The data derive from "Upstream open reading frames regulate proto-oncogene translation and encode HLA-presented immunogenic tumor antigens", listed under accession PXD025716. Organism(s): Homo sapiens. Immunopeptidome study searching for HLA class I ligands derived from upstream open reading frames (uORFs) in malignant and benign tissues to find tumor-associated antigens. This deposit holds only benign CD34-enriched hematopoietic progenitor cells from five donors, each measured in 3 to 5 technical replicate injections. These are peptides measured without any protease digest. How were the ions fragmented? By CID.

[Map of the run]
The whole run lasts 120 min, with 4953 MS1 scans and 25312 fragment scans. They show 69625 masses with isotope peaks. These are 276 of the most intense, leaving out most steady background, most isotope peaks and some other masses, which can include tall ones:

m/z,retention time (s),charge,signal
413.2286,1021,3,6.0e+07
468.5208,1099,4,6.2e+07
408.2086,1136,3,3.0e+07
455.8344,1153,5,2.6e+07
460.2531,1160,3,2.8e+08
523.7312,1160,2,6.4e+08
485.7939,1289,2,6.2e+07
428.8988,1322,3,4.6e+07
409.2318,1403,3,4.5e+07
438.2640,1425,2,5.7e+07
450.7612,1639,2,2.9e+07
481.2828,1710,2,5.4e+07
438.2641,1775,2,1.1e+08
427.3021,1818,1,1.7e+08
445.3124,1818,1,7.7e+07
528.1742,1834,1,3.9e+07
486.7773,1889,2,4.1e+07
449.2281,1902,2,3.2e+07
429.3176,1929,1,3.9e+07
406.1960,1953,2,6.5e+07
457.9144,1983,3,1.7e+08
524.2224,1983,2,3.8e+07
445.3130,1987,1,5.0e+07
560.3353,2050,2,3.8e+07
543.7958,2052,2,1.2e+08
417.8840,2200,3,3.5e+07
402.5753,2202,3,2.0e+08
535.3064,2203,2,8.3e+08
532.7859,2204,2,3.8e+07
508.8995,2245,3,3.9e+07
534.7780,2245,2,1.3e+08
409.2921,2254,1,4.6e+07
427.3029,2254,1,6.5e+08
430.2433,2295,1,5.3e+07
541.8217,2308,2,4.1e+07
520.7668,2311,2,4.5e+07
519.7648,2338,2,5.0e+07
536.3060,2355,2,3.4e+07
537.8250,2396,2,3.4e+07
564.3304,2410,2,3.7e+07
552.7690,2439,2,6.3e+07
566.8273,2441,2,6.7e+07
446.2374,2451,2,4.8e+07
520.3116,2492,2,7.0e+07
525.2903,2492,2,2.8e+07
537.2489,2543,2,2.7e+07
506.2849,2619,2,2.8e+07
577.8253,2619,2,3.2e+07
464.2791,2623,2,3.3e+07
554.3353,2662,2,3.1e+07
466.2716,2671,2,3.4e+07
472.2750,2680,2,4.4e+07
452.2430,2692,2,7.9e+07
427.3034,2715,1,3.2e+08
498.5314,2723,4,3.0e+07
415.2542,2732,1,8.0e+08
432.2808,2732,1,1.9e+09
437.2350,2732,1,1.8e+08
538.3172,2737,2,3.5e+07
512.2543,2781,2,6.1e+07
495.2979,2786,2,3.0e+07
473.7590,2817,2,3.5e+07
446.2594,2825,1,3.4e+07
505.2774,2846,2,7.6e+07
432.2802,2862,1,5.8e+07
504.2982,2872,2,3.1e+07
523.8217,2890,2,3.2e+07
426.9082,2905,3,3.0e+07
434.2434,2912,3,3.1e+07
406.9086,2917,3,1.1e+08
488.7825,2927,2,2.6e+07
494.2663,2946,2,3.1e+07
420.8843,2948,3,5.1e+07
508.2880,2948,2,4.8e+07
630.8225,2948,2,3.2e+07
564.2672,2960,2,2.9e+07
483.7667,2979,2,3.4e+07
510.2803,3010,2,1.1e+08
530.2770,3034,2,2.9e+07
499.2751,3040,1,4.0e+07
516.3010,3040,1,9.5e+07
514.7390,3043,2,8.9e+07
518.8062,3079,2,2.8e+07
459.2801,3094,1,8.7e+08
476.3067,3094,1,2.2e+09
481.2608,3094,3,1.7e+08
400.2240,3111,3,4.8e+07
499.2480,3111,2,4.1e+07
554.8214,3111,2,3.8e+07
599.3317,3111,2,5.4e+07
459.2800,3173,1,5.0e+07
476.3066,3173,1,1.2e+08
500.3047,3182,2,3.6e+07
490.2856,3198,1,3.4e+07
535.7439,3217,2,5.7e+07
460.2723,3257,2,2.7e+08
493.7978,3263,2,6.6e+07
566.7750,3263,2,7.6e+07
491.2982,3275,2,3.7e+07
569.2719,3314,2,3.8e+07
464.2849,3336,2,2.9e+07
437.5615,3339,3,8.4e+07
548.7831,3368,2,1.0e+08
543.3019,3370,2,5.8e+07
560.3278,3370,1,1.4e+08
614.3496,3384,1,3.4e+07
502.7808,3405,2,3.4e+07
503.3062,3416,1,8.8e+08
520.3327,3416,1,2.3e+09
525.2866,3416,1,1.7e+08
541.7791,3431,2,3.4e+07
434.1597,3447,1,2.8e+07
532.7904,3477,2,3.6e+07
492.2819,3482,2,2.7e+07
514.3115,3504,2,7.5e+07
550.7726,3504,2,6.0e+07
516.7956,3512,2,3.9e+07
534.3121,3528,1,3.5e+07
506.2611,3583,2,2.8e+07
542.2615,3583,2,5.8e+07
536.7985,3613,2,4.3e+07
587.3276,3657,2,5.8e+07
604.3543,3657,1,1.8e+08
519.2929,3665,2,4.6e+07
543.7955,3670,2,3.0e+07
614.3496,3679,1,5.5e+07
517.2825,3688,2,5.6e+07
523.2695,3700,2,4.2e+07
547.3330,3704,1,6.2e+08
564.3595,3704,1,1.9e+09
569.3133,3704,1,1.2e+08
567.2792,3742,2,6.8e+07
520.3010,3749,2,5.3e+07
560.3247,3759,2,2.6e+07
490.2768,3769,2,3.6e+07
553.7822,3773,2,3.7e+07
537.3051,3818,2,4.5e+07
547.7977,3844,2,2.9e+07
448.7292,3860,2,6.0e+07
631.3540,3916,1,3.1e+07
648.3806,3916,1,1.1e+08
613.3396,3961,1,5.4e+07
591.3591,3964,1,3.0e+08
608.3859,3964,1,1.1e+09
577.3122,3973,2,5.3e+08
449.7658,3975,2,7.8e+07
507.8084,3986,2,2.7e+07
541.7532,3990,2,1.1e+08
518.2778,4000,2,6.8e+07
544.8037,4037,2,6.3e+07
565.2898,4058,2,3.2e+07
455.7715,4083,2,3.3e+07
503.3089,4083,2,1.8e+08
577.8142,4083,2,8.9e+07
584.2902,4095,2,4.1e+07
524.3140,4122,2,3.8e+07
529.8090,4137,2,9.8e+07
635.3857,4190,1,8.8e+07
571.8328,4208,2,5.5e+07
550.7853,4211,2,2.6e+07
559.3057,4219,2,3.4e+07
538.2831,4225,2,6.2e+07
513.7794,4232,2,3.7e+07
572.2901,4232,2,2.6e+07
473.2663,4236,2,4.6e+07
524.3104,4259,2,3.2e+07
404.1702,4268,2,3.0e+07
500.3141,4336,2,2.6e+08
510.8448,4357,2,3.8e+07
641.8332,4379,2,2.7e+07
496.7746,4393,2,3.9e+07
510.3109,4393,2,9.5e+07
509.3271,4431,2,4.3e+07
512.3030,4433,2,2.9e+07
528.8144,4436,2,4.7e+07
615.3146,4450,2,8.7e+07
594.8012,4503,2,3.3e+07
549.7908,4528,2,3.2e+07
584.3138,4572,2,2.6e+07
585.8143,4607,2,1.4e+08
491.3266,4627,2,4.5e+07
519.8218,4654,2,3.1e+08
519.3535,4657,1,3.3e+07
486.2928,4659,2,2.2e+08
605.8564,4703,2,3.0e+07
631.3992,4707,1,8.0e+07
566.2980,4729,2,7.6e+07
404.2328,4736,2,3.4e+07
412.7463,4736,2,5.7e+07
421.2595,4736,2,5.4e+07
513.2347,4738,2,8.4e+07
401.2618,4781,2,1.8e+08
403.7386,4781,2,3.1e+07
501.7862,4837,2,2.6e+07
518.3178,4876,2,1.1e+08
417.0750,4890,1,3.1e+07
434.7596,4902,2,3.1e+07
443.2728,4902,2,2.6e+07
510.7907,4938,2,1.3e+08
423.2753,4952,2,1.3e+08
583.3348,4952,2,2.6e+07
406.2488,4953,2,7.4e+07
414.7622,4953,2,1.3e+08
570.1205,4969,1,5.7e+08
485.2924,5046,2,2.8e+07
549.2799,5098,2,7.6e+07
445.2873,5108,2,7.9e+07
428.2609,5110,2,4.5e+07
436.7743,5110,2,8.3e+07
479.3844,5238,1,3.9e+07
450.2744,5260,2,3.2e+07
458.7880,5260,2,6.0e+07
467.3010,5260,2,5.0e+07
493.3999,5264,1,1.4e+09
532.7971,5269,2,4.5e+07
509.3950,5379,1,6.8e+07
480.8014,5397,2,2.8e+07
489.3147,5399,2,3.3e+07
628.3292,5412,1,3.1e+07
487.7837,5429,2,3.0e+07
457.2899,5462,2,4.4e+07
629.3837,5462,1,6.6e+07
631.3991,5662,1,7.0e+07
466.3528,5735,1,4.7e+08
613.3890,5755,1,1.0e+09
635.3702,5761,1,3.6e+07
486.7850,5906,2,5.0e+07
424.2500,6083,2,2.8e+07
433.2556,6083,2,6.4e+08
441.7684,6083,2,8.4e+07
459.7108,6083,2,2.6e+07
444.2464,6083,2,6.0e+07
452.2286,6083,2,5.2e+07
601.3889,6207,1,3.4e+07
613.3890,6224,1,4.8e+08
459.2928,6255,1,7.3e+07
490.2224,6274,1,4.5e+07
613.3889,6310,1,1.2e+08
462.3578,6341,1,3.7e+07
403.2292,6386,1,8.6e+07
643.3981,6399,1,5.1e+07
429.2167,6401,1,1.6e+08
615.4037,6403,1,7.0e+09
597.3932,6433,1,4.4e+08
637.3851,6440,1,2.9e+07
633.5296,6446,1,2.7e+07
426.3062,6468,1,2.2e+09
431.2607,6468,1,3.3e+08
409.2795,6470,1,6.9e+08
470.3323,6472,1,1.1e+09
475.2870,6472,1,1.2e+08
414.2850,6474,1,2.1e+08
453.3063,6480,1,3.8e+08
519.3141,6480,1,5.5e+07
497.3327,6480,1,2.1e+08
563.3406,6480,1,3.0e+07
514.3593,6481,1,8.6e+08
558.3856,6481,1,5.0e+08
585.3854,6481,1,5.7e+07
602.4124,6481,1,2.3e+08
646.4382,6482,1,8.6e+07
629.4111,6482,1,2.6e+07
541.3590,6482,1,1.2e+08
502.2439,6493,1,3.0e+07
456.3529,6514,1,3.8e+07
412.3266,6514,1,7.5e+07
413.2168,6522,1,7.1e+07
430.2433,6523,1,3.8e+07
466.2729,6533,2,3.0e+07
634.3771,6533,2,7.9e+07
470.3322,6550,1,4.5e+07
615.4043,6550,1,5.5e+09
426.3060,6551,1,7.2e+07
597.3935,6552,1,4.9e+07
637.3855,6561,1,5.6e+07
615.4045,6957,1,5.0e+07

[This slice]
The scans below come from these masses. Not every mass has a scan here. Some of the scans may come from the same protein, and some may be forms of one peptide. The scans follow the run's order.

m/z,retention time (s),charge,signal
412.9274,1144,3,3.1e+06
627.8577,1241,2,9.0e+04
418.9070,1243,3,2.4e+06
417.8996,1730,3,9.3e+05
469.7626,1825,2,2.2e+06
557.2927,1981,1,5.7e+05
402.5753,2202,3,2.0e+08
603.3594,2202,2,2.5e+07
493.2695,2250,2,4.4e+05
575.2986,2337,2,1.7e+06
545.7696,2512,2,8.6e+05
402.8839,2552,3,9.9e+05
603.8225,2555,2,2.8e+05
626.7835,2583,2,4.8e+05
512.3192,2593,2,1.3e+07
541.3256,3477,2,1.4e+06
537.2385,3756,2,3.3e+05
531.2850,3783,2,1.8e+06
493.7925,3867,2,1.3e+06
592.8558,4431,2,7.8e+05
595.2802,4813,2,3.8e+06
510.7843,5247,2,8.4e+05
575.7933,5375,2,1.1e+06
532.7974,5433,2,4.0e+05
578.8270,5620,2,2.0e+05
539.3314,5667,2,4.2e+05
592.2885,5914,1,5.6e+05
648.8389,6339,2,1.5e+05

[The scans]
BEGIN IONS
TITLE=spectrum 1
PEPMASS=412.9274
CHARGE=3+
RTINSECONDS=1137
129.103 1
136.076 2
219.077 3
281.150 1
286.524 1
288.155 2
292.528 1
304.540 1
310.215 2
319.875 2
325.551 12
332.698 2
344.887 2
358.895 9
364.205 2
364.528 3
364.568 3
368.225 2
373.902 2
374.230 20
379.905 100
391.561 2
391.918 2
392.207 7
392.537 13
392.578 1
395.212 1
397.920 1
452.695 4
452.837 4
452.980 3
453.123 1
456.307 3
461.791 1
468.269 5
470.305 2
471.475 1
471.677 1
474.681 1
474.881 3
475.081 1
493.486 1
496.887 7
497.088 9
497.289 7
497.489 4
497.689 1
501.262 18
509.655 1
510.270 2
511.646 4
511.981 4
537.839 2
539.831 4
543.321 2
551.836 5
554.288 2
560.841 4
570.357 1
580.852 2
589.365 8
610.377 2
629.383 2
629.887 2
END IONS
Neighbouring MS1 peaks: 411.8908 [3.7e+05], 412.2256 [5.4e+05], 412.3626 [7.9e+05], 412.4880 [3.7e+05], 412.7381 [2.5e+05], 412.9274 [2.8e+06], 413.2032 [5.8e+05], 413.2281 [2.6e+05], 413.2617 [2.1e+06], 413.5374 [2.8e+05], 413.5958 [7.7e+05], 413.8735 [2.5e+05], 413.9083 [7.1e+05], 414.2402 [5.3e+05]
Proposed peptides:
1) RRFIKRVYV [60%]
2) something unlisted [40%]
Protein: Spastin (SPAST, Q9UBP0), if the peptide is right
Identified fragments: 281.150 (y2), 470.305 (b7-NH3 2+), 551.836 (b8-NH3 2+), 136.076 (immonium Y)

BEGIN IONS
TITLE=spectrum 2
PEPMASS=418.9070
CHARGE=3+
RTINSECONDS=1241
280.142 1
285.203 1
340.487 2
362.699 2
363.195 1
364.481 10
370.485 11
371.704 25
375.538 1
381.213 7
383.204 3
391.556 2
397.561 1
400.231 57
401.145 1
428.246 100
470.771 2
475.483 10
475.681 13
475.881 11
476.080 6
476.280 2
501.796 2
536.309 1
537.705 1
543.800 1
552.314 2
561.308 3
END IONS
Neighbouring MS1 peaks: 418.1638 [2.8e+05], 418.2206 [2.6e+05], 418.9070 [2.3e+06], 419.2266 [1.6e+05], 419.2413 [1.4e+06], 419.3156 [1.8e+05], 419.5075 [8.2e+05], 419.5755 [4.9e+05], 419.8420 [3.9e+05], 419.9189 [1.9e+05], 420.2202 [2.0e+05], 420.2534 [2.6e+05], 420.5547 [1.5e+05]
Proposed peptides:
1) KRDFRTYRL [90%]
Protein: Serine/threonine-protein kinase PLK1 (PLK1, P53350)
Identified fragments: 552.314 (y4), 428.246 (y6 2+), 285.203 (b2), 400.231 (b3), 383.204 (b3-NH3)

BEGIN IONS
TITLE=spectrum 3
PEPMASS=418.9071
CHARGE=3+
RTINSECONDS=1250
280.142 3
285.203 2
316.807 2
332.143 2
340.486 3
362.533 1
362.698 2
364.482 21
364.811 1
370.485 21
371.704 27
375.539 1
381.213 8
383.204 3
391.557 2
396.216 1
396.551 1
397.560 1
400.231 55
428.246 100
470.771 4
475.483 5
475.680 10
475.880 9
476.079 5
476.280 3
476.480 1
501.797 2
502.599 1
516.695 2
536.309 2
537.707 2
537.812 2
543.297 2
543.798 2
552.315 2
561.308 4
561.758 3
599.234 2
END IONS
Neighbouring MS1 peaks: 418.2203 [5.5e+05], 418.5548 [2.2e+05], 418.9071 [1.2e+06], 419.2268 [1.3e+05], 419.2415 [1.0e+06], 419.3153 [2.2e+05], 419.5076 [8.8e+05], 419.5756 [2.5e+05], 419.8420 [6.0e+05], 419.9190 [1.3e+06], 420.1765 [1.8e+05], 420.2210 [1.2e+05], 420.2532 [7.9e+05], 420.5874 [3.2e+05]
The same precursor as scan 2 and at about the same time. The peaks in common include scan 2's b2, b3, y4 and y6 2+.
Proposed peptides:
1) KRDFRTYRL [90%]
Protein: Serine/threonine-protein kinase PLK1 (PLK1, P53350)
Identified fragments: 552.315 (y4), 428.246 (y6 2+), 285.203 (b2), 400.231 (b3), 383.204 (b3-NH3)

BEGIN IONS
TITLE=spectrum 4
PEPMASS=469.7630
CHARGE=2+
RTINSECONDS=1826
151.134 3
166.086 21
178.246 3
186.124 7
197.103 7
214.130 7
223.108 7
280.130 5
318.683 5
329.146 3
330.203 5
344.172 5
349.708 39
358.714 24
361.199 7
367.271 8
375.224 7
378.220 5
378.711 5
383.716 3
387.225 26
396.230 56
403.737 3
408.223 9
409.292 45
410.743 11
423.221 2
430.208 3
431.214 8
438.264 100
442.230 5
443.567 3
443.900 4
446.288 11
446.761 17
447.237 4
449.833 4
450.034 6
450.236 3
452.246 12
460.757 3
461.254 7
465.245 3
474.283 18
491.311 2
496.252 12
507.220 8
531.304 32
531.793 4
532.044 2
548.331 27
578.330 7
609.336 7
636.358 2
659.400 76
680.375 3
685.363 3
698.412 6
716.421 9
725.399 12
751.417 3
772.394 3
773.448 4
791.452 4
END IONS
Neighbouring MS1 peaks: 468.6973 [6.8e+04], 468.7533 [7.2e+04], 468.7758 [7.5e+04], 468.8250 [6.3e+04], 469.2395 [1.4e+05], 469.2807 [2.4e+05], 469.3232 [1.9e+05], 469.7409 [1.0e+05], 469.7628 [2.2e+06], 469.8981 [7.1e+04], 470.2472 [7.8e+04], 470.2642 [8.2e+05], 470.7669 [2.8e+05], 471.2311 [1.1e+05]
Proposed peptides:
1) GRFLGKGGF [99%]
Protein: Serine/threonine-protein kinase PLK1 (PLK1, P53350)
Identified fragments: 166.086 (y1), 223.108 (y2), 280.130 (y3), 408.223 (y4), 465.245 (y5), 578.330 (y6), 725.399 (y7), 214.130 (b2), 361.199 (b3), 474.283 (b4), 531.304 (b5), 659.400 (b6), 330.203 (b6 2+), 716.421 (b7), 358.714 (b7 2+), 773.448 (b8), 387.225 (b8 2+), 197.103 (b2-NH3), 344.172 (b3-NH3), 698.412 (b7-H2O), 349.708 (b7-H2O 2+), 378.220 (b8-H2O 2+), 378.711 (b8-NH3 2+), 446.288 (a4), 460.757 (p-H2O 2+), 461.254 (p-NH3 2+), 186.124 (internal GK)

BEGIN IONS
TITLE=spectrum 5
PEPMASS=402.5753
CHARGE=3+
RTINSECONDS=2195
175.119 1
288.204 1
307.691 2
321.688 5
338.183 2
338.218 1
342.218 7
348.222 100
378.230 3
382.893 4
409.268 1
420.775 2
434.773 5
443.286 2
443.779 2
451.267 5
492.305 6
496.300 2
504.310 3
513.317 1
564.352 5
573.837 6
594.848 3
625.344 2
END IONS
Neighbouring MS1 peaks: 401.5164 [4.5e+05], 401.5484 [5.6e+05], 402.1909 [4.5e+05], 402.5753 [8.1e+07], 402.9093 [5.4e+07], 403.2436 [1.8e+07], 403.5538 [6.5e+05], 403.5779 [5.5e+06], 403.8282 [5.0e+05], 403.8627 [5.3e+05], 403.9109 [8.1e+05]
Proposed peptides:
1) RRLSELLRY [99%]
Protein: Heat shock protein HSP 90-beta (HSP90AB1, P08238)
Identified fragments: 338.183 (y2), 451.267 (y3), 564.352 (y4), 321.688 (b5 2+), 378.230 (b6 2+), 434.773 (b7 2+), 409.268 (b3-NH3), 496.300 (b4-NH3), 625.344 (b5-NH3), 504.310 (b8-NH3 2+)

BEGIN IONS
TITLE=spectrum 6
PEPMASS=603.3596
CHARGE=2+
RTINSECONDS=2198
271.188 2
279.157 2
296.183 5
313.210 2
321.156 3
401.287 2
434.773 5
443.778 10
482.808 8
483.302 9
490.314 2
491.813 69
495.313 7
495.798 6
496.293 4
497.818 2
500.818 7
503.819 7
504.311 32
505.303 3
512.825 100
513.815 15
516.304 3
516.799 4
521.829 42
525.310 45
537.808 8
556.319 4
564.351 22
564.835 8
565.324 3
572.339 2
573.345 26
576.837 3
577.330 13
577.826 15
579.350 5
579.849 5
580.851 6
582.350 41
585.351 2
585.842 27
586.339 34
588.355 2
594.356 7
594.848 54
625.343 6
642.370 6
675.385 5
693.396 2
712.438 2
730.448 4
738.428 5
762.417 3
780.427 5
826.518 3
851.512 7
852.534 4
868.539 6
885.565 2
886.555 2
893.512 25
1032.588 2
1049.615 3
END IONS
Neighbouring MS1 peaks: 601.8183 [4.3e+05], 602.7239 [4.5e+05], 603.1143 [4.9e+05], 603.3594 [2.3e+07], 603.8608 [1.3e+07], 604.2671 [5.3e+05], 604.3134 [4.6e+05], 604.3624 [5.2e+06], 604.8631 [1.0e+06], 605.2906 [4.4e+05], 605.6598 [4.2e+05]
Proposed peptides:
1) RRLSELLRY [99%]
Protein: Heat shock protein HSP 90-beta (HSP90AB1, P08238)
Identified fragments: 564.351 (y4), 693.396 (y5), 780.427 (y6), 893.512 (y7), 1049.615 (y8), 525.310 (y8 2+), 313.210 (b2), 642.370 (b5), 868.539 (b7), 434.773 (b7 2+), 512.825 (b8 2+), 321.156 (y2-NH3), 675.385 (y5-H2O), 762.417 (y6-H2O), 1032.588 (y8-NH3), 516.304 (y8-H2O 2+), 516.799 (y8-NH3 2+), 296.183 (b2-NH3), 495.313 (b4-H2O), 625.343 (b5-NH3), 738.428 (b6-NH3), 851.512 (b7-NH3), 503.819 (b8-H2O 2+), 504.311 (b8-NH3 2+), 594.356 (p-H2O 2+), 594.848 (p-NH3 2+)

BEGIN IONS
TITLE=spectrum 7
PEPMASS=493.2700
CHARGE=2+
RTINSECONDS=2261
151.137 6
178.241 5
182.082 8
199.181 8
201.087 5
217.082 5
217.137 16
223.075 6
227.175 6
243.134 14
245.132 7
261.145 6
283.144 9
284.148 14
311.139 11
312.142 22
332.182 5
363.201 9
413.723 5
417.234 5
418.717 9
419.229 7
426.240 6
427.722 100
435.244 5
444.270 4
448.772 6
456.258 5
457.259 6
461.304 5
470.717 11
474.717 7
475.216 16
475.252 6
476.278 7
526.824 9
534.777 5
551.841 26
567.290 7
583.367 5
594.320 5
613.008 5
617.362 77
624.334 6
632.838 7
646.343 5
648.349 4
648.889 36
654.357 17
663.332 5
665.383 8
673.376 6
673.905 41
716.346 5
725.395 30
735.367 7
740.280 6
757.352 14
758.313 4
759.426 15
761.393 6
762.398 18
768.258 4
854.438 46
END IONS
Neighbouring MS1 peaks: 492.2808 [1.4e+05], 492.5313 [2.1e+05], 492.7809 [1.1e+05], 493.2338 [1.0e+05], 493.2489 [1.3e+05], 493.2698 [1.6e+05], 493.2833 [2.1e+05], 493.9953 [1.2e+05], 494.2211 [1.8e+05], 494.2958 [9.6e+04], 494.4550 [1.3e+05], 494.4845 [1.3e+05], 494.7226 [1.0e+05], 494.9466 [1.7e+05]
Proposed peptides:
1) RLPESAAEL [80%]
2) something unlisted [20%]
Protein: ADP-ribosylation factor-like protein 11 (ARL11, Q969Q4), if the peptide is right
Identified fragments: 261.145 (y2), 332.182 (y3), 716.346 (y7), 654.357 (b6), 725.395 (b7), 363.201 (b7 2+), 854.438 (b8), 427.722 (b8 2+), 243.134 (y2-H2O), 418.717 (b8-H2O 2+)

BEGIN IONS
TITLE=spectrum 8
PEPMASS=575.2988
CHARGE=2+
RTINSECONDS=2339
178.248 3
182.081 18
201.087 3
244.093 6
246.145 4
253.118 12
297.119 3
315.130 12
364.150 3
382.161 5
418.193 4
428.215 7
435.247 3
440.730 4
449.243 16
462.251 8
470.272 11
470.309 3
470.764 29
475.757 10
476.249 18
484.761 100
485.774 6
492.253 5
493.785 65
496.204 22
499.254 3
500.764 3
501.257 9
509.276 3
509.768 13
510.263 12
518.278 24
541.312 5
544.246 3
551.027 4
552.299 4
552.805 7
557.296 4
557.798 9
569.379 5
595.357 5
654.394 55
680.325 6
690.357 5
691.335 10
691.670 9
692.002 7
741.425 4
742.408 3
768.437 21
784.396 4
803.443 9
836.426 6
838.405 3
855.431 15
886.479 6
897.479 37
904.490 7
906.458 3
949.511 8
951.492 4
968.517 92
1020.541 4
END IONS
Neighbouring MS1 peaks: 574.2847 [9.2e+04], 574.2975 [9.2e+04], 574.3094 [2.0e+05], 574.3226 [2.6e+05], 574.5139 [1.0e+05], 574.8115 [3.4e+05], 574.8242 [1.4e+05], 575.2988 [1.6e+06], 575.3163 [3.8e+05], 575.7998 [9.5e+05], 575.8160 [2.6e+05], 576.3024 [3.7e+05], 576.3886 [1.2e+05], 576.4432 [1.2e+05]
Proposed peptides:
1) AEIRAINEAY [99%]
Protein: Annexin A6 (ANXA6, P08133)
Identified fragments: 182.081 (y1), 253.118 (y2), 382.161 (y3), 496.204 (y4), 680.325 (y6), 836.426 (y7), 949.511 (y8), 201.087 (b2), 470.272 (b4), 541.312 (b5), 654.394 (b6), 768.437 (b7), 897.479 (b8), 449.243 (b8 2+), 968.517 (b9), 484.761 (b9 2+), 364.150 (y3-H2O), 440.730 (b8-NH3 2+), 951.492 (b9-NH3), 475.757 (b9-H2O 2+), 476.249 (b9-NH3 2+), 244.093 (internal NE), 297.119 (internal NEA-H2O), 315.130 (internal NEA), 428.215 (internal AINE)

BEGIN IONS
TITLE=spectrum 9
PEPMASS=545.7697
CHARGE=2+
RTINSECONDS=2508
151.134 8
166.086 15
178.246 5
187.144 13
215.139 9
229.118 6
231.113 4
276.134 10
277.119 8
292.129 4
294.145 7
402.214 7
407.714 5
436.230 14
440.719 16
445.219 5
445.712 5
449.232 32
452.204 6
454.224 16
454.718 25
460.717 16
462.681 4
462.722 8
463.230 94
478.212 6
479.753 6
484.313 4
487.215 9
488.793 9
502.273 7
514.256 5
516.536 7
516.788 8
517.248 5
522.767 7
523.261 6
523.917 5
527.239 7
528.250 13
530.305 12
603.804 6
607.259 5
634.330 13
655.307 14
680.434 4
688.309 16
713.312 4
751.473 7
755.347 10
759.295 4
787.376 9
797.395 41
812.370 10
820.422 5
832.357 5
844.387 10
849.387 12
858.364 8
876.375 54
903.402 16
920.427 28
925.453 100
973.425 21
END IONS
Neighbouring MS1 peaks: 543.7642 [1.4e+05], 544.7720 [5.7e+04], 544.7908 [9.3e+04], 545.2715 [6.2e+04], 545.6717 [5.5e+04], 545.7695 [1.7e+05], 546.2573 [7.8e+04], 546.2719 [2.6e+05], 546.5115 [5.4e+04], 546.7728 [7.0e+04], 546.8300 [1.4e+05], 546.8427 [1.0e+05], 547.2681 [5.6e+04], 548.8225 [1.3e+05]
Proposed peptides:
1) GIAGHPTYQF [99%]
Protein: Dual specificity tyrosine-phosphorylation-regulated kinase 1A (DYRK1A, Q13627)
Identified fragments: 166.086 (y1), 294.145 (y2), 655.307 (y5), 849.387 (y7), 920.427 (y8), 460.717 (y8 2+), 436.230 (b5), 634.330 (b7), 797.395 (b8), 925.453 (b9), 463.230 (b9 2+), 276.134 (y2-H2O), 277.119 (y2-NH3), 832.357 (y7-NH3), 903.402 (y8-NH3), 452.204 (y8-NH3 2+), 454.224 (b9-H2O 2+), 454.718 (b9-NH3 2+), 292.129 (internal YQ)
Probably mixed in: TLYDHVDEV, 2+, precursor 545.76. Ions: 215.139 (b2), 713.312 (y6), 844.387 (b7), 876.375 (y7), 973.425 (b8)

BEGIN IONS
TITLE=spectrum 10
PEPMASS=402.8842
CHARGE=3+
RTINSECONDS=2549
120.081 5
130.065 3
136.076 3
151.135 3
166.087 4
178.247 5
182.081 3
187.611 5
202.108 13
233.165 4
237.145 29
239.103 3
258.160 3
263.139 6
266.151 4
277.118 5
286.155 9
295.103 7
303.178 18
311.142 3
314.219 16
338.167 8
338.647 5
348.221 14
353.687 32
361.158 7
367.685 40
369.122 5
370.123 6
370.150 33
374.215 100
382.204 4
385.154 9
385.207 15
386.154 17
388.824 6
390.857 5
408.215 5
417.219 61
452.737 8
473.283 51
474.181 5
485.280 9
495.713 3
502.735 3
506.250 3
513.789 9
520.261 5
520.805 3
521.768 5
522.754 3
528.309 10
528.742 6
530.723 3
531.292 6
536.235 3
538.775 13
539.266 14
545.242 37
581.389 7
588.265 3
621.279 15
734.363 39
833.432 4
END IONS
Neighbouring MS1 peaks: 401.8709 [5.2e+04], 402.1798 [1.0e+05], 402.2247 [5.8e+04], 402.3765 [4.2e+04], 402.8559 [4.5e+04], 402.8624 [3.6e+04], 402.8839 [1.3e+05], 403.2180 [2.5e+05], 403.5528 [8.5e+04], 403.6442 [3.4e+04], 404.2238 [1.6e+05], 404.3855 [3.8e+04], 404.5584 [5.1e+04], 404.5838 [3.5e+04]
Proposed peptides:
1) YRWDIVAQR [99%]
Protein: 2'-5'-oligoadenylate synthase-like protein (OASL, Q15646)
Identified fragments: 303.178 (y2), 374.215 (y3), 187.611 (y3 2+), 473.283 (y4), 237.145 (y4 2+), 506.250 (b3), 621.279 (b4), 311.142 (b4 2+), 734.363 (b5), 367.685 (b5 2+), 833.432 (b6), 417.219 (b6 2+), 452.737 (b7 2+), 286.155 (y2-NH3), 408.215 (b6-H2O 2+), 136.076 (immonium Y)

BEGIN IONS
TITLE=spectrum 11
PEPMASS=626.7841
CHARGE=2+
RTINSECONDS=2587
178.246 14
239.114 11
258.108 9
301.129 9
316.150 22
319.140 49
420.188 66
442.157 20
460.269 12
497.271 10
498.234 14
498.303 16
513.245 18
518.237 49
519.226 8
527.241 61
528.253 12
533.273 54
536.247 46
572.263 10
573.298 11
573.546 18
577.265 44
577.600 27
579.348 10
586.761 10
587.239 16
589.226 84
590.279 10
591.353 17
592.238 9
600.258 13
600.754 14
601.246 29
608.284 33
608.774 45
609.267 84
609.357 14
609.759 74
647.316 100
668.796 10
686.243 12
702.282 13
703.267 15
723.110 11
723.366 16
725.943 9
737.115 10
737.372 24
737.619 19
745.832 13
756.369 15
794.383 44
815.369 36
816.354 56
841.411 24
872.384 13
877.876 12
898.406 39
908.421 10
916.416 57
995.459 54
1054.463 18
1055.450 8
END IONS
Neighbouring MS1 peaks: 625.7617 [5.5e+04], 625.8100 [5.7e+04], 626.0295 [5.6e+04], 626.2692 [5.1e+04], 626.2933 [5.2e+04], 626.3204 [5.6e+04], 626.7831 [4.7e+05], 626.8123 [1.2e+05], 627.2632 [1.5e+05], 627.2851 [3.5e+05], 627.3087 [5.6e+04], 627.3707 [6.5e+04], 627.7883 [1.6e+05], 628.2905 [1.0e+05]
Proposed peptides:
1) QESNFNLTHY [99%]
Protein: Mitogen-activated protein kinase kinase kinase 1 (MAP3K1, Q13233)
Identified fragments: 319.140 (y2), 420.188 (y3), 533.273 (y4), 647.316 (y5), 794.383 (y6), 908.421 (y7), 995.459 (y8), 498.234 (y8 2+), 258.108 (b2), 536.247 (b9 2+), 301.129 (y2-H2O), 442.157 (b4-NH3), 589.226 (b5-NH3), 702.282 (b6-H2O), 703.267 (b6-NH3), 815.369 (b7-H2O), 816.354 (b7-NH3), 916.416 (b8-H2O), 1054.463 (b9-NH3), 527.241 (b9-H2O 2+), 239.114 (internal TH)

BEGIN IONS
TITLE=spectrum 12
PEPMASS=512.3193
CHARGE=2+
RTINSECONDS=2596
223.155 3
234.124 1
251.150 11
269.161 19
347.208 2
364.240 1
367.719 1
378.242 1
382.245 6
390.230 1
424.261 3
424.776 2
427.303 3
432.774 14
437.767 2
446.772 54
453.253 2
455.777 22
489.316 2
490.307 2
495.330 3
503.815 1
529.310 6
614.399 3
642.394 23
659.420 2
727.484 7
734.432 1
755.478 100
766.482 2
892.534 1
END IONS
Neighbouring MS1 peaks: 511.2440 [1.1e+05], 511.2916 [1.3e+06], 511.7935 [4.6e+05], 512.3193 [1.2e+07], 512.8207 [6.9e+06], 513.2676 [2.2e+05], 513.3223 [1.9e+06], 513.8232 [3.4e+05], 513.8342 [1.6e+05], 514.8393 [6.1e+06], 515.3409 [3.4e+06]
Proposed peptides:
1) TRSAIILHL [99%]
Protein: Serine/threonine-protein kinase PLK1 (PLK1, P53350)
Identified fragments: 269.161 (y2), 382.245 (y3), 495.330 (y4), 766.482 (y7), 529.310 (b5), 642.394 (b6), 755.478 (b7), 378.242 (b7 2+), 892.534 (b8), 446.772 (b8 2+), 251.150 (y2-H2O), 437.767 (b8-H2O 2+), 614.399 (a6), 727.484 (a7)

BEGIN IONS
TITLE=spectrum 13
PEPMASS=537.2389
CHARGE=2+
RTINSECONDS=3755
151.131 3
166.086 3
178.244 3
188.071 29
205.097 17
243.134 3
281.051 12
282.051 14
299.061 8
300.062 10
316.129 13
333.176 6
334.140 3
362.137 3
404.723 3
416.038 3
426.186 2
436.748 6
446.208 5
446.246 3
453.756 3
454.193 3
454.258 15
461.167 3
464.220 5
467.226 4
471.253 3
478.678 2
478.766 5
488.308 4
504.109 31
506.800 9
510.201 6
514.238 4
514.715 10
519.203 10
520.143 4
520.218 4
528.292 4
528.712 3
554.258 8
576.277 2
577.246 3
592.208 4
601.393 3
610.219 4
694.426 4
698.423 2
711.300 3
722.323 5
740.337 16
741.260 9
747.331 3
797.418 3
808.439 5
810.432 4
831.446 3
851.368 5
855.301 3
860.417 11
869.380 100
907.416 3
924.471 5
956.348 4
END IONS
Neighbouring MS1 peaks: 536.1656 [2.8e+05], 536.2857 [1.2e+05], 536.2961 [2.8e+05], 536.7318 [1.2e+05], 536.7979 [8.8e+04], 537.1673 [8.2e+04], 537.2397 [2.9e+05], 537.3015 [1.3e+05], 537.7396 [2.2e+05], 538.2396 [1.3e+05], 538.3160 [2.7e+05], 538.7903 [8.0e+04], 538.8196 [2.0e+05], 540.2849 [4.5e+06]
Proposed peptides:
1) TDHLSWEW [99%]
Protein: Rho GDP-dissociation inhibitor 1 (ARHGDIA, P52565)
Identified fragments: 205.097 (y1), 334.140 (y2), 520.218 (y3), 467.226 (b4), 554.258 (b5), 740.337 (b6), 869.380 (b7), 316.129 (y2-H2O), 722.323 (b6-H2O), 851.368 (b7-H2O), 426.186 (b7-H2O 2+)
Probably mixed in: EFDSMMNTV, 2+, precursor 537.22. Ions: 333.176 (y3), 464.220 (y4), 610.219 (b5), 741.260 (b6), 855.301 (b7), 956.348 (b8)

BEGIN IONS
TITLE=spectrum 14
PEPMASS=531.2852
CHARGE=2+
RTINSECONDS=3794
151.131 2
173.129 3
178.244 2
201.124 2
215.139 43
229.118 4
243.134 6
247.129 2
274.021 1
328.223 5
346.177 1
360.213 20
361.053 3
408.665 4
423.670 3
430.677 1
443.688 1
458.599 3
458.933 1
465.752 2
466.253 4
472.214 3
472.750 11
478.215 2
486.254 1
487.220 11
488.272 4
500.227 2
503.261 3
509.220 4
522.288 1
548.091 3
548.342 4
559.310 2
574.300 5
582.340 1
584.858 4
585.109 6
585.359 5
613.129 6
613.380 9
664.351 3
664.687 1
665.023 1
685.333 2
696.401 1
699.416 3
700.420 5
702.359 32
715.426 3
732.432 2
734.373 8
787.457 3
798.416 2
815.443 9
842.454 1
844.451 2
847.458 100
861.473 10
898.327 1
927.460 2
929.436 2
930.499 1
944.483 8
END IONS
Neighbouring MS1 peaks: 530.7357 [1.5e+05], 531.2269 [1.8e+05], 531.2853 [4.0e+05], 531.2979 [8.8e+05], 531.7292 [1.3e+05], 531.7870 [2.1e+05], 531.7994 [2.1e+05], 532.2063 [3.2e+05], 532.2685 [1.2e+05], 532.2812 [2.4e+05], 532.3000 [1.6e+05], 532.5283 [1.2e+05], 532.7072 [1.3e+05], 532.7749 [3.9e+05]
Proposed peptides:
1) FLNQAQIEV [99%]
Protein: Dual specificity tyrosine-phosphorylation-regulated kinase 1A (DYRK1A, Q13627)
Identified fragments: 247.129 (y2), 360.213 (y3), 488.272 (y4), 559.310 (y5), 503.261 (b4), 574.300 (b5), 702.359 (b6), 815.443 (b7), 944.483 (b8), 229.118 (y2-H2O), 685.333 (b6-NH3), 798.416 (b7-NH3), 927.460 (b8-NH3)

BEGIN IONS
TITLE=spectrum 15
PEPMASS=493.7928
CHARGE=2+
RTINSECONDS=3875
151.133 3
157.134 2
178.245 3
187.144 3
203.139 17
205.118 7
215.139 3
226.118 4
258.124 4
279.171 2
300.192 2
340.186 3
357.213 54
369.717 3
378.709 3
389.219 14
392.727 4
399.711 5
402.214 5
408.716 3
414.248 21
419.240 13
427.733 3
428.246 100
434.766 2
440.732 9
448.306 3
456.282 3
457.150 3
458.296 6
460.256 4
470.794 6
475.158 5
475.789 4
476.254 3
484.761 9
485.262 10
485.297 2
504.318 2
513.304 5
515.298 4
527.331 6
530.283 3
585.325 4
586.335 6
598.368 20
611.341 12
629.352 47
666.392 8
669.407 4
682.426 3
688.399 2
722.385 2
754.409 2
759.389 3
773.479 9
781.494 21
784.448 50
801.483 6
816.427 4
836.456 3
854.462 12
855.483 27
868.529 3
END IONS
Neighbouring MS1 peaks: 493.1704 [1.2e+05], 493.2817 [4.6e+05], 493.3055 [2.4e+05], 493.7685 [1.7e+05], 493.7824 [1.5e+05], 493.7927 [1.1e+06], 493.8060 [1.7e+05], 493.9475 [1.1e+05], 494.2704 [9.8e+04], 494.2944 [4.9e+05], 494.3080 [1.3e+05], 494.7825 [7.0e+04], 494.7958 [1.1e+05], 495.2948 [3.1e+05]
Proposed peptides:
1) GRVTLAWAL [99%]
Protein: Mitochondrial sodium/calcium exchanger protein (SLC8B1, Q6J4K2)
Identified fragments: 203.139 (y2), 389.219 (y3), 460.256 (y4), 414.248 (b4), 527.331 (b5), 598.368 (b6), 784.448 (b7), 392.727 (b7 2+), 855.483 (b8), 428.246 (b8 2+), 419.240 (b8-H2O 2+), 187.144 (internal TL-CO), 215.139 (internal TL), 258.124 (internal AW)
Probably mixed in: ALLDRIVSV, 2+, precursor 493.31. Ions: 205.118 (y2), 682.426 (b6), 688.399 (y6), 781.494 (b7), 801.483 (y7), 868.529 (b8)

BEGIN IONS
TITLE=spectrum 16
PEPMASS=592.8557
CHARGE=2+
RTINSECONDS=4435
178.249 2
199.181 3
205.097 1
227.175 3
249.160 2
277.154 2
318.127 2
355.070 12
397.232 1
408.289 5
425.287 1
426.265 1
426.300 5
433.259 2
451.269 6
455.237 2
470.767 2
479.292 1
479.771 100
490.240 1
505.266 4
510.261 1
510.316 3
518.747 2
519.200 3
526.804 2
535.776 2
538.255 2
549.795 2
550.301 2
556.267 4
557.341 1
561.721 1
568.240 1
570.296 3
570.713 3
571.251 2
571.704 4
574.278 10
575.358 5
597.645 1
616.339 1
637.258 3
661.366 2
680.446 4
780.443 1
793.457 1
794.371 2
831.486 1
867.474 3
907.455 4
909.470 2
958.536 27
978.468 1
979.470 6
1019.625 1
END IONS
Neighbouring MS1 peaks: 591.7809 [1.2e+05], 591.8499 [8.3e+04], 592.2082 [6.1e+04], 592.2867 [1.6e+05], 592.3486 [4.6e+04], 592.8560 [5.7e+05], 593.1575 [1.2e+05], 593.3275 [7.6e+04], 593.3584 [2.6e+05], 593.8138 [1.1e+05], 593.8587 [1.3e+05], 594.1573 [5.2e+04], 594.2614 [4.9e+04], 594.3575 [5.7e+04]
Proposed peptides:
1) ILPSLRPELF [90%]
Protein: Spastin (SPAST, Q9UBP0)
Identified fragments: 505.266 (y4), 661.366 (y5), 958.536 (y8), 479.771 (y8 2+), 227.175 (b2), 680.446 (b6), 1019.625 (b9), 510.316 (b9 2+), 470.767 (y8-H2O 2+), 199.181 (a2)

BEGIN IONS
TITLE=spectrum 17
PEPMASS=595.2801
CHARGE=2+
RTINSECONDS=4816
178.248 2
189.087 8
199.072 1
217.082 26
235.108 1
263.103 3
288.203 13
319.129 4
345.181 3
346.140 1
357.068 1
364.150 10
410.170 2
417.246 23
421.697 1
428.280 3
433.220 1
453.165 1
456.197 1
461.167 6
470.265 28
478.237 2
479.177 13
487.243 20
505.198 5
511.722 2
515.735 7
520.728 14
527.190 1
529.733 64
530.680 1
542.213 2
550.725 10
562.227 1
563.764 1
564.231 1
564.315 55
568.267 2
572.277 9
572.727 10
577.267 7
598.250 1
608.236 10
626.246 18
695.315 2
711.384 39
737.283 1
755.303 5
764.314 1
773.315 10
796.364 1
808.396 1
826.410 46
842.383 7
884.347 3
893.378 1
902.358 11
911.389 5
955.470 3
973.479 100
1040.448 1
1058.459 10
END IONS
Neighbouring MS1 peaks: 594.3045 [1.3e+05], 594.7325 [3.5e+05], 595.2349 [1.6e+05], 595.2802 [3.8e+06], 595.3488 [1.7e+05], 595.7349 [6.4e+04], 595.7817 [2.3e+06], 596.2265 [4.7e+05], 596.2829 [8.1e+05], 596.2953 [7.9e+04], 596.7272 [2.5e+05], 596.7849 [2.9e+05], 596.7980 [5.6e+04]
Proposed peptides:
1) SEFDFFERL [99%]
Protein: Semaphorin-4A (SEMA4A, Q9H3S1)
Identified fragments: 288.203 (y2), 417.246 (y3), 564.315 (y4), 711.384 (y5), 826.410 (y6), 973.479 (y7), 487.243 (y7 2+), 217.082 (b2), 364.150 (b3), 479.177 (b4), 626.246 (b5), 773.315 (b6), 902.358 (b7), 1058.459 (b8), 529.733 (b8 2+), 808.396 (y6-H2O), 955.470 (y7-H2O), 478.237 (y7-H2O 2+), 199.072 (b2-H2O), 346.140 (b3-H2O), 461.167 (b4-H2O), 608.236 (b5-H2O), 755.303 (b6-H2O), 884.347 (b7-H2O), 1040.448 (b8-H2O), 520.728 (b8-H2O 2+), 189.087 (a2), 598.250 (a5), 235.108 (internal FD-CO), 263.103 (internal FD), 410.170 (internal FDF), 433.220 (internal FER)

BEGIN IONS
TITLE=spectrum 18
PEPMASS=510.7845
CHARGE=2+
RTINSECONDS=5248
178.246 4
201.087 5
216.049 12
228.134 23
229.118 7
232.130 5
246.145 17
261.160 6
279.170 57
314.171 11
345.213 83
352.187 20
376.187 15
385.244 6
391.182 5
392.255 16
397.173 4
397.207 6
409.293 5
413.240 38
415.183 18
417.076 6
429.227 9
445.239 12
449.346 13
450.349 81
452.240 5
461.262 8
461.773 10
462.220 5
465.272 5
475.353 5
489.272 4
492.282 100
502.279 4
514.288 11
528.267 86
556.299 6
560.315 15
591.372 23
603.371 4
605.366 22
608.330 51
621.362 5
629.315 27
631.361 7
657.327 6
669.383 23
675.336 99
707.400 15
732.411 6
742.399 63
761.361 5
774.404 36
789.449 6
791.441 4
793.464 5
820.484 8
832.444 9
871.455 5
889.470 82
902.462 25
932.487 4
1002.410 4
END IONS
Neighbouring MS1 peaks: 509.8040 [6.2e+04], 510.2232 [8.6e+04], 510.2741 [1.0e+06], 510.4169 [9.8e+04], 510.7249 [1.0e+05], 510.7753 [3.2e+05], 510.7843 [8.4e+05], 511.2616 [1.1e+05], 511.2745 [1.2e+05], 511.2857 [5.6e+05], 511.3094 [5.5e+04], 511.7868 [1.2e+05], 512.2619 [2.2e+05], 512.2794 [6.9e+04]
Proposed peptides:
1) AEIVTDIFI [99%]
Protein: Receptor expression-enhancing protein 4 (REEP4, Q9H6H4)
Identified fragments: 279.170 (y2), 392.255 (y3), 608.330 (y5), 707.400 (y6), 820.484 (y7), 201.087 (b2), 314.171 (b3), 413.240 (b4), 514.288 (b5), 629.315 (b6), 742.399 (b7), 889.470 (b8), 261.160 (y2-H2O), 489.272 (y4-H2O), 871.455 (b8-H2O), 385.244 (a4), 376.187 (internal DIF)
Probably mixed in: GLDELFVQV, 2+, precursor 510.27. Ions: 246.145 (y2), 345.213 (y3), 415.183 (b4), 492.282 (y4), 528.267 (b5), 605.366 (y5), 675.336 (b6), 774.404 (b7), 902.462 (b8)

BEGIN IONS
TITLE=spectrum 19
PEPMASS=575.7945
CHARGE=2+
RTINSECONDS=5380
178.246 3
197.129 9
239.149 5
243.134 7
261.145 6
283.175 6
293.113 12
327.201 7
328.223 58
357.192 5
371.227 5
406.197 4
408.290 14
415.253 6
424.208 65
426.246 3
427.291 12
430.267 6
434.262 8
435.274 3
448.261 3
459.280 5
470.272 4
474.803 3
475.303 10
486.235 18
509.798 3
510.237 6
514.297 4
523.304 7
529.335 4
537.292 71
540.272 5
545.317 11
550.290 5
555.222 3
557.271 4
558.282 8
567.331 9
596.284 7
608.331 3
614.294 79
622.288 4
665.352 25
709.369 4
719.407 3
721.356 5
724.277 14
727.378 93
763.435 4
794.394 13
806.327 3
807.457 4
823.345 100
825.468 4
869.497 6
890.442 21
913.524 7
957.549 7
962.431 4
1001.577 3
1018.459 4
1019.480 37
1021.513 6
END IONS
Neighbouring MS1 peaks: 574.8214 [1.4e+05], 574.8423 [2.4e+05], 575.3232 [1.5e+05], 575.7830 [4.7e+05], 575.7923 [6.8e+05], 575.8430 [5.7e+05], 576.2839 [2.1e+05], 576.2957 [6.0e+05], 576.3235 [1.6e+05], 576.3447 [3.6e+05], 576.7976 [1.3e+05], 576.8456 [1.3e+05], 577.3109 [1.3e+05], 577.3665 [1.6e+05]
Proposed peptides:
1) GLWEGALYEI [99%]
Protein: Transmembrane channel-like protein 8 (TMC8, Q8IU68)
Identified fragments: 261.145 (y2), 424.208 (y3), 537.292 (y4), 608.331 (y5), 665.352 (y6), 794.394 (y7), 357.192 (b3), 486.235 (b4), 614.294 (b6), 727.378 (b7), 890.442 (b8), 1019.480 (b9), 243.134 (y2-H2O), 406.197 (y3-H2O), 596.284 (b6-H2O), 709.369 (b7-H2O), 293.113 (internal YE)
Probably mixed in: YMDQWVPVI, 2+, precursor 575.78. Ions: 328.223 (y3), 427.291 (y4), 724.277 (b5), 823.345 (b6)

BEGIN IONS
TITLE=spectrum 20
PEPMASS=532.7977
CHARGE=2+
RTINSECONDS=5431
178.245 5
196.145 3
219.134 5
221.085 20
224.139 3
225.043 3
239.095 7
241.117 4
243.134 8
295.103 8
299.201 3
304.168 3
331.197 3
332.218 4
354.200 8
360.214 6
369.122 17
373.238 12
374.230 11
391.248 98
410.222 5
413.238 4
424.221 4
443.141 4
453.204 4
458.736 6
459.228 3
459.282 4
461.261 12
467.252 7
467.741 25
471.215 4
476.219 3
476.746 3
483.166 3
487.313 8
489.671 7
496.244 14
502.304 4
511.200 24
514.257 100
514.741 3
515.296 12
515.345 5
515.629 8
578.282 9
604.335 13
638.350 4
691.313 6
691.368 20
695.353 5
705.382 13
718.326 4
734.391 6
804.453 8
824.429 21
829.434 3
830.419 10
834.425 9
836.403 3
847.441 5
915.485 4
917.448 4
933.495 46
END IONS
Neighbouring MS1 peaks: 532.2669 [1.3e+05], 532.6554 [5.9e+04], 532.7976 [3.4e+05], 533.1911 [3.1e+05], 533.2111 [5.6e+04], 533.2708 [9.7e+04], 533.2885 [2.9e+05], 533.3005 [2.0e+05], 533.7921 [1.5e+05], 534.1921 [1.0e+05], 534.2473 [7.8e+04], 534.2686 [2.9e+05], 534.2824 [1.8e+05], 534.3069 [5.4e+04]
Proposed peptides:
1) FLTELTEVL [90%]
2) YLTAEILEL [5%]
Protein: Metalloreductase STEAP4 (STEAP4, Q687X5)
Identified fragments (best match): 360.214 (y3), 461.261 (y4), 604.335 (b5), 705.382 (b6), 834.425 (b7), 933.495 (b8), 915.485 (b8-H2O)

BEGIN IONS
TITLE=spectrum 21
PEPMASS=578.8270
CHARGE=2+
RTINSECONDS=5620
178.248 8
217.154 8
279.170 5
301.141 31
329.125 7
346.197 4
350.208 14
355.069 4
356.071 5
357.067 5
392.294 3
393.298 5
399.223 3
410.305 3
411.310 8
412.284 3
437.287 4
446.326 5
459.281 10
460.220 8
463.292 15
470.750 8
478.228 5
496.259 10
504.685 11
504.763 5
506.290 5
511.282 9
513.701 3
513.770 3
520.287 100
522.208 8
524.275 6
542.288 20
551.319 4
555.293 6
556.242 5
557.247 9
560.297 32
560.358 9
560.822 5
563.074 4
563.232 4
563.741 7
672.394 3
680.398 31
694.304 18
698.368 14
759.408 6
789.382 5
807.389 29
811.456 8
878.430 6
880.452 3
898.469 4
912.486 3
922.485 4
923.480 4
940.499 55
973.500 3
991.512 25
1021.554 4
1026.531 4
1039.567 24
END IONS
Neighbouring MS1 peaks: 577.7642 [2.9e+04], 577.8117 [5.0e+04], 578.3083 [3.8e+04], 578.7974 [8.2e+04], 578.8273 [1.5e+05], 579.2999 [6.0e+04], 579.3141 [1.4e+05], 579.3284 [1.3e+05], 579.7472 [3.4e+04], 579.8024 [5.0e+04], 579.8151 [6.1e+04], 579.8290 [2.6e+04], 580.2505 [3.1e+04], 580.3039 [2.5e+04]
Proposed peptides:
1) ELIENVLEVV [99%]
Protein: Tubulin beta-1 chain (TUBB1, Q9H4B7)
Identified fragments: 217.154 (y2), 346.197 (y3), 459.281 (y4), 672.394 (y6), 698.368 (b6), 811.456 (b7), 940.499 (b8), 1039.567 (b9), 922.485 (b8-H2O), 923.480 (b8-NH3), 1021.554 (b9-H2O)

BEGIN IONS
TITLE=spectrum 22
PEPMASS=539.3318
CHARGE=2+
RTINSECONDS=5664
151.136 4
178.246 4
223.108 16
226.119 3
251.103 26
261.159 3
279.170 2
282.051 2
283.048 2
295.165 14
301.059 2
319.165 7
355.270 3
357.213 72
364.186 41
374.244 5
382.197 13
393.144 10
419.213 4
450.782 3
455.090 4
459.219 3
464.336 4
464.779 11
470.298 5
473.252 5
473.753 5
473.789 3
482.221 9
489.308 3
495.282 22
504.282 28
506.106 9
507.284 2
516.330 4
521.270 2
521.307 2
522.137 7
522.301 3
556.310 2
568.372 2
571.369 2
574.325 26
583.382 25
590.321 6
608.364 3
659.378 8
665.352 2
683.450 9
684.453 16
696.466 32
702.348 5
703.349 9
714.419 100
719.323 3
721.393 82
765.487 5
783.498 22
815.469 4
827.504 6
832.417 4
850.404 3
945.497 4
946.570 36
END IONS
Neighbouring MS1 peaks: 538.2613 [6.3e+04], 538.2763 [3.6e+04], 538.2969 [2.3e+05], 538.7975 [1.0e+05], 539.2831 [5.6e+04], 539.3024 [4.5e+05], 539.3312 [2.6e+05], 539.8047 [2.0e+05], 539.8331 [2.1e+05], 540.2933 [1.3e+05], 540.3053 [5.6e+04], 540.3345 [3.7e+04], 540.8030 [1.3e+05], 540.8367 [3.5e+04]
Proposed peptides:
1) KLLDILSYL [99%]
Protein: Mitochondrial ribonuclease P catalytic subunit (PRORP, O15091)
Identified fragments: 295.165 (y2), 382.197 (y3), 495.282 (y4), 608.364 (y5), 355.270 (b3), 470.298 (b4), 583.382 (b5), 696.466 (b6), 783.498 (b7), 946.570 (b8), 473.789 (b8 2+), 364.186 (y3-H2O), 765.487 (b7-H2O), 464.779 (b8-H2O 2+)
Probably mixed in: SYIPLFPQL, 2+, precursor 539.30. Ions: 251.103 (b2), 357.213 (y3), 504.282 (y4), 574.325 (b5), 714.419 (y6), 721.393 (b6), 827.504 (y7)

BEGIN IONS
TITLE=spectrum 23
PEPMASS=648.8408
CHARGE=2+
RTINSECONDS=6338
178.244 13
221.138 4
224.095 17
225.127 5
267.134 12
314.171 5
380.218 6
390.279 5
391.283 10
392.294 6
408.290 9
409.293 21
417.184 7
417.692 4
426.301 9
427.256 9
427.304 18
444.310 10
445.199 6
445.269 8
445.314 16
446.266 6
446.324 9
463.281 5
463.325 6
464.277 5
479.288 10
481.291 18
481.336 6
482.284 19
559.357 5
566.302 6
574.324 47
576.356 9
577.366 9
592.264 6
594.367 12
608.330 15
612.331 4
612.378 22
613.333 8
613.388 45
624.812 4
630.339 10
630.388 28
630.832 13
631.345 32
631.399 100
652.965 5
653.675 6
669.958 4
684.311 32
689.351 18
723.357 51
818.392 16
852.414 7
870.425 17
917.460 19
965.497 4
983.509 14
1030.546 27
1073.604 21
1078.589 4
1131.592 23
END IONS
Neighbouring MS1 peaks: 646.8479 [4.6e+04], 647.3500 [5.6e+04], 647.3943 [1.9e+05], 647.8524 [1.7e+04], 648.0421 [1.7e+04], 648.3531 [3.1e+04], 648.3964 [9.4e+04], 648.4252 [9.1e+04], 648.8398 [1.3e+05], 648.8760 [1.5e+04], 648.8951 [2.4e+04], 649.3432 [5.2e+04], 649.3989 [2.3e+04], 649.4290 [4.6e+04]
Proposed peptides:
1) AEILFDEVLTF [99%]
Protein: Protein mono-ADP-ribosyltransferase PARP9 (PARP9, Q8IXQ6)
Identified fragments: 267.134 (y2), 380.218 (y3), 479.288 (y4), 608.330 (y5), 723.357 (y6), 870.425 (y7), 983.509 (y8), 314.171 (b3), 427.256 (b4), 574.324 (b5), 689.351 (b6), 818.392 (b7), 917.460 (b8), 1030.546 (b9), 1131.592 (b10), 852.414 (y7-H2O), 965.497 (y8-H2O), 1078.589 (y9-H2O)

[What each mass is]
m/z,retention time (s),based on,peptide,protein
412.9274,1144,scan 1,RRFIKRVYV (uncertain),"SPAST, if the peptide is right"
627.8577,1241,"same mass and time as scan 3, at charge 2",KRDFRTYRL,PLK1
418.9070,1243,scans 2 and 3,KRDFRTYRL,PLK1
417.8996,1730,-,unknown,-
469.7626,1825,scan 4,GRFLGKGGF,PLK1
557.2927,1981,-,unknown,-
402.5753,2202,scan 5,RRLSELLRY,HSP90AB1
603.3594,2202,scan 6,RRLSELLRY,HSP90AB1
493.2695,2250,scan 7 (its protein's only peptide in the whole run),RLPESAAEL (uncertain),"ARL11, if the peptide is right (rests on one peptide)"
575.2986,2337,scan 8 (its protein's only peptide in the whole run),AEIRAINEAY,ANXA6 (rests on one peptide)
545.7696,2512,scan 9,GIAGHPTYQF,DYRK1A
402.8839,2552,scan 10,YRWDIVAQR,OASL
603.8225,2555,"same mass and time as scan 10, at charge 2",YRWDIVAQR,OASL
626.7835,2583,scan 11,QESNFNLTHY,MAP3K1
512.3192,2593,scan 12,TRSAIILHL,PLK1
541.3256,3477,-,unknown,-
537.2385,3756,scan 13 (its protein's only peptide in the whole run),TDHLSWEW,ARHGDIA (rests on one peptide)
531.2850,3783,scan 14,FLNQAQIEV,DYRK1A
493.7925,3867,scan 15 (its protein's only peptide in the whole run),GRVTLAWAL,SLC8B1 (rests on one peptide)
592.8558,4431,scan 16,ILPSLRPELF,SPAST
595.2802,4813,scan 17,SEFDFFERL,SEMA4A
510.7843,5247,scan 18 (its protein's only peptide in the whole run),AEIVTDIFI,REEP4 (rests on one peptide)
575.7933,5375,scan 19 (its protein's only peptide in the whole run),GLWEGALYEI,TMC8 (rests on one peptide)
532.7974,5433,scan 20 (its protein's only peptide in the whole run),FLTELTEVL,STEAP4 (rests on one peptide)
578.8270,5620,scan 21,ELIENVLEVV,TUBB1
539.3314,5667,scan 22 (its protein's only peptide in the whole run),KLLDILSYL,PRORP (rests on one peptide)
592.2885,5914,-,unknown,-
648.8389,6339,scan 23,AEILFDEVLTF,PARP9

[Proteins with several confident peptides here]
- Scans 2, 3, 4 and 12: 3 peptides of Serine/threonine-protein kinase PLK1 (PLK1, P53350). These scans cover residues 56-64, 517-525 and 556-564 of its 603 residues.
- Scans 9 and 14: 2 peptides of Dual specificity tyrosine-phosphorylation-regulated kinase 1A (DYRK1A, Q13627). These scans cover residues 196-204 and 713-722 of its 763 residues.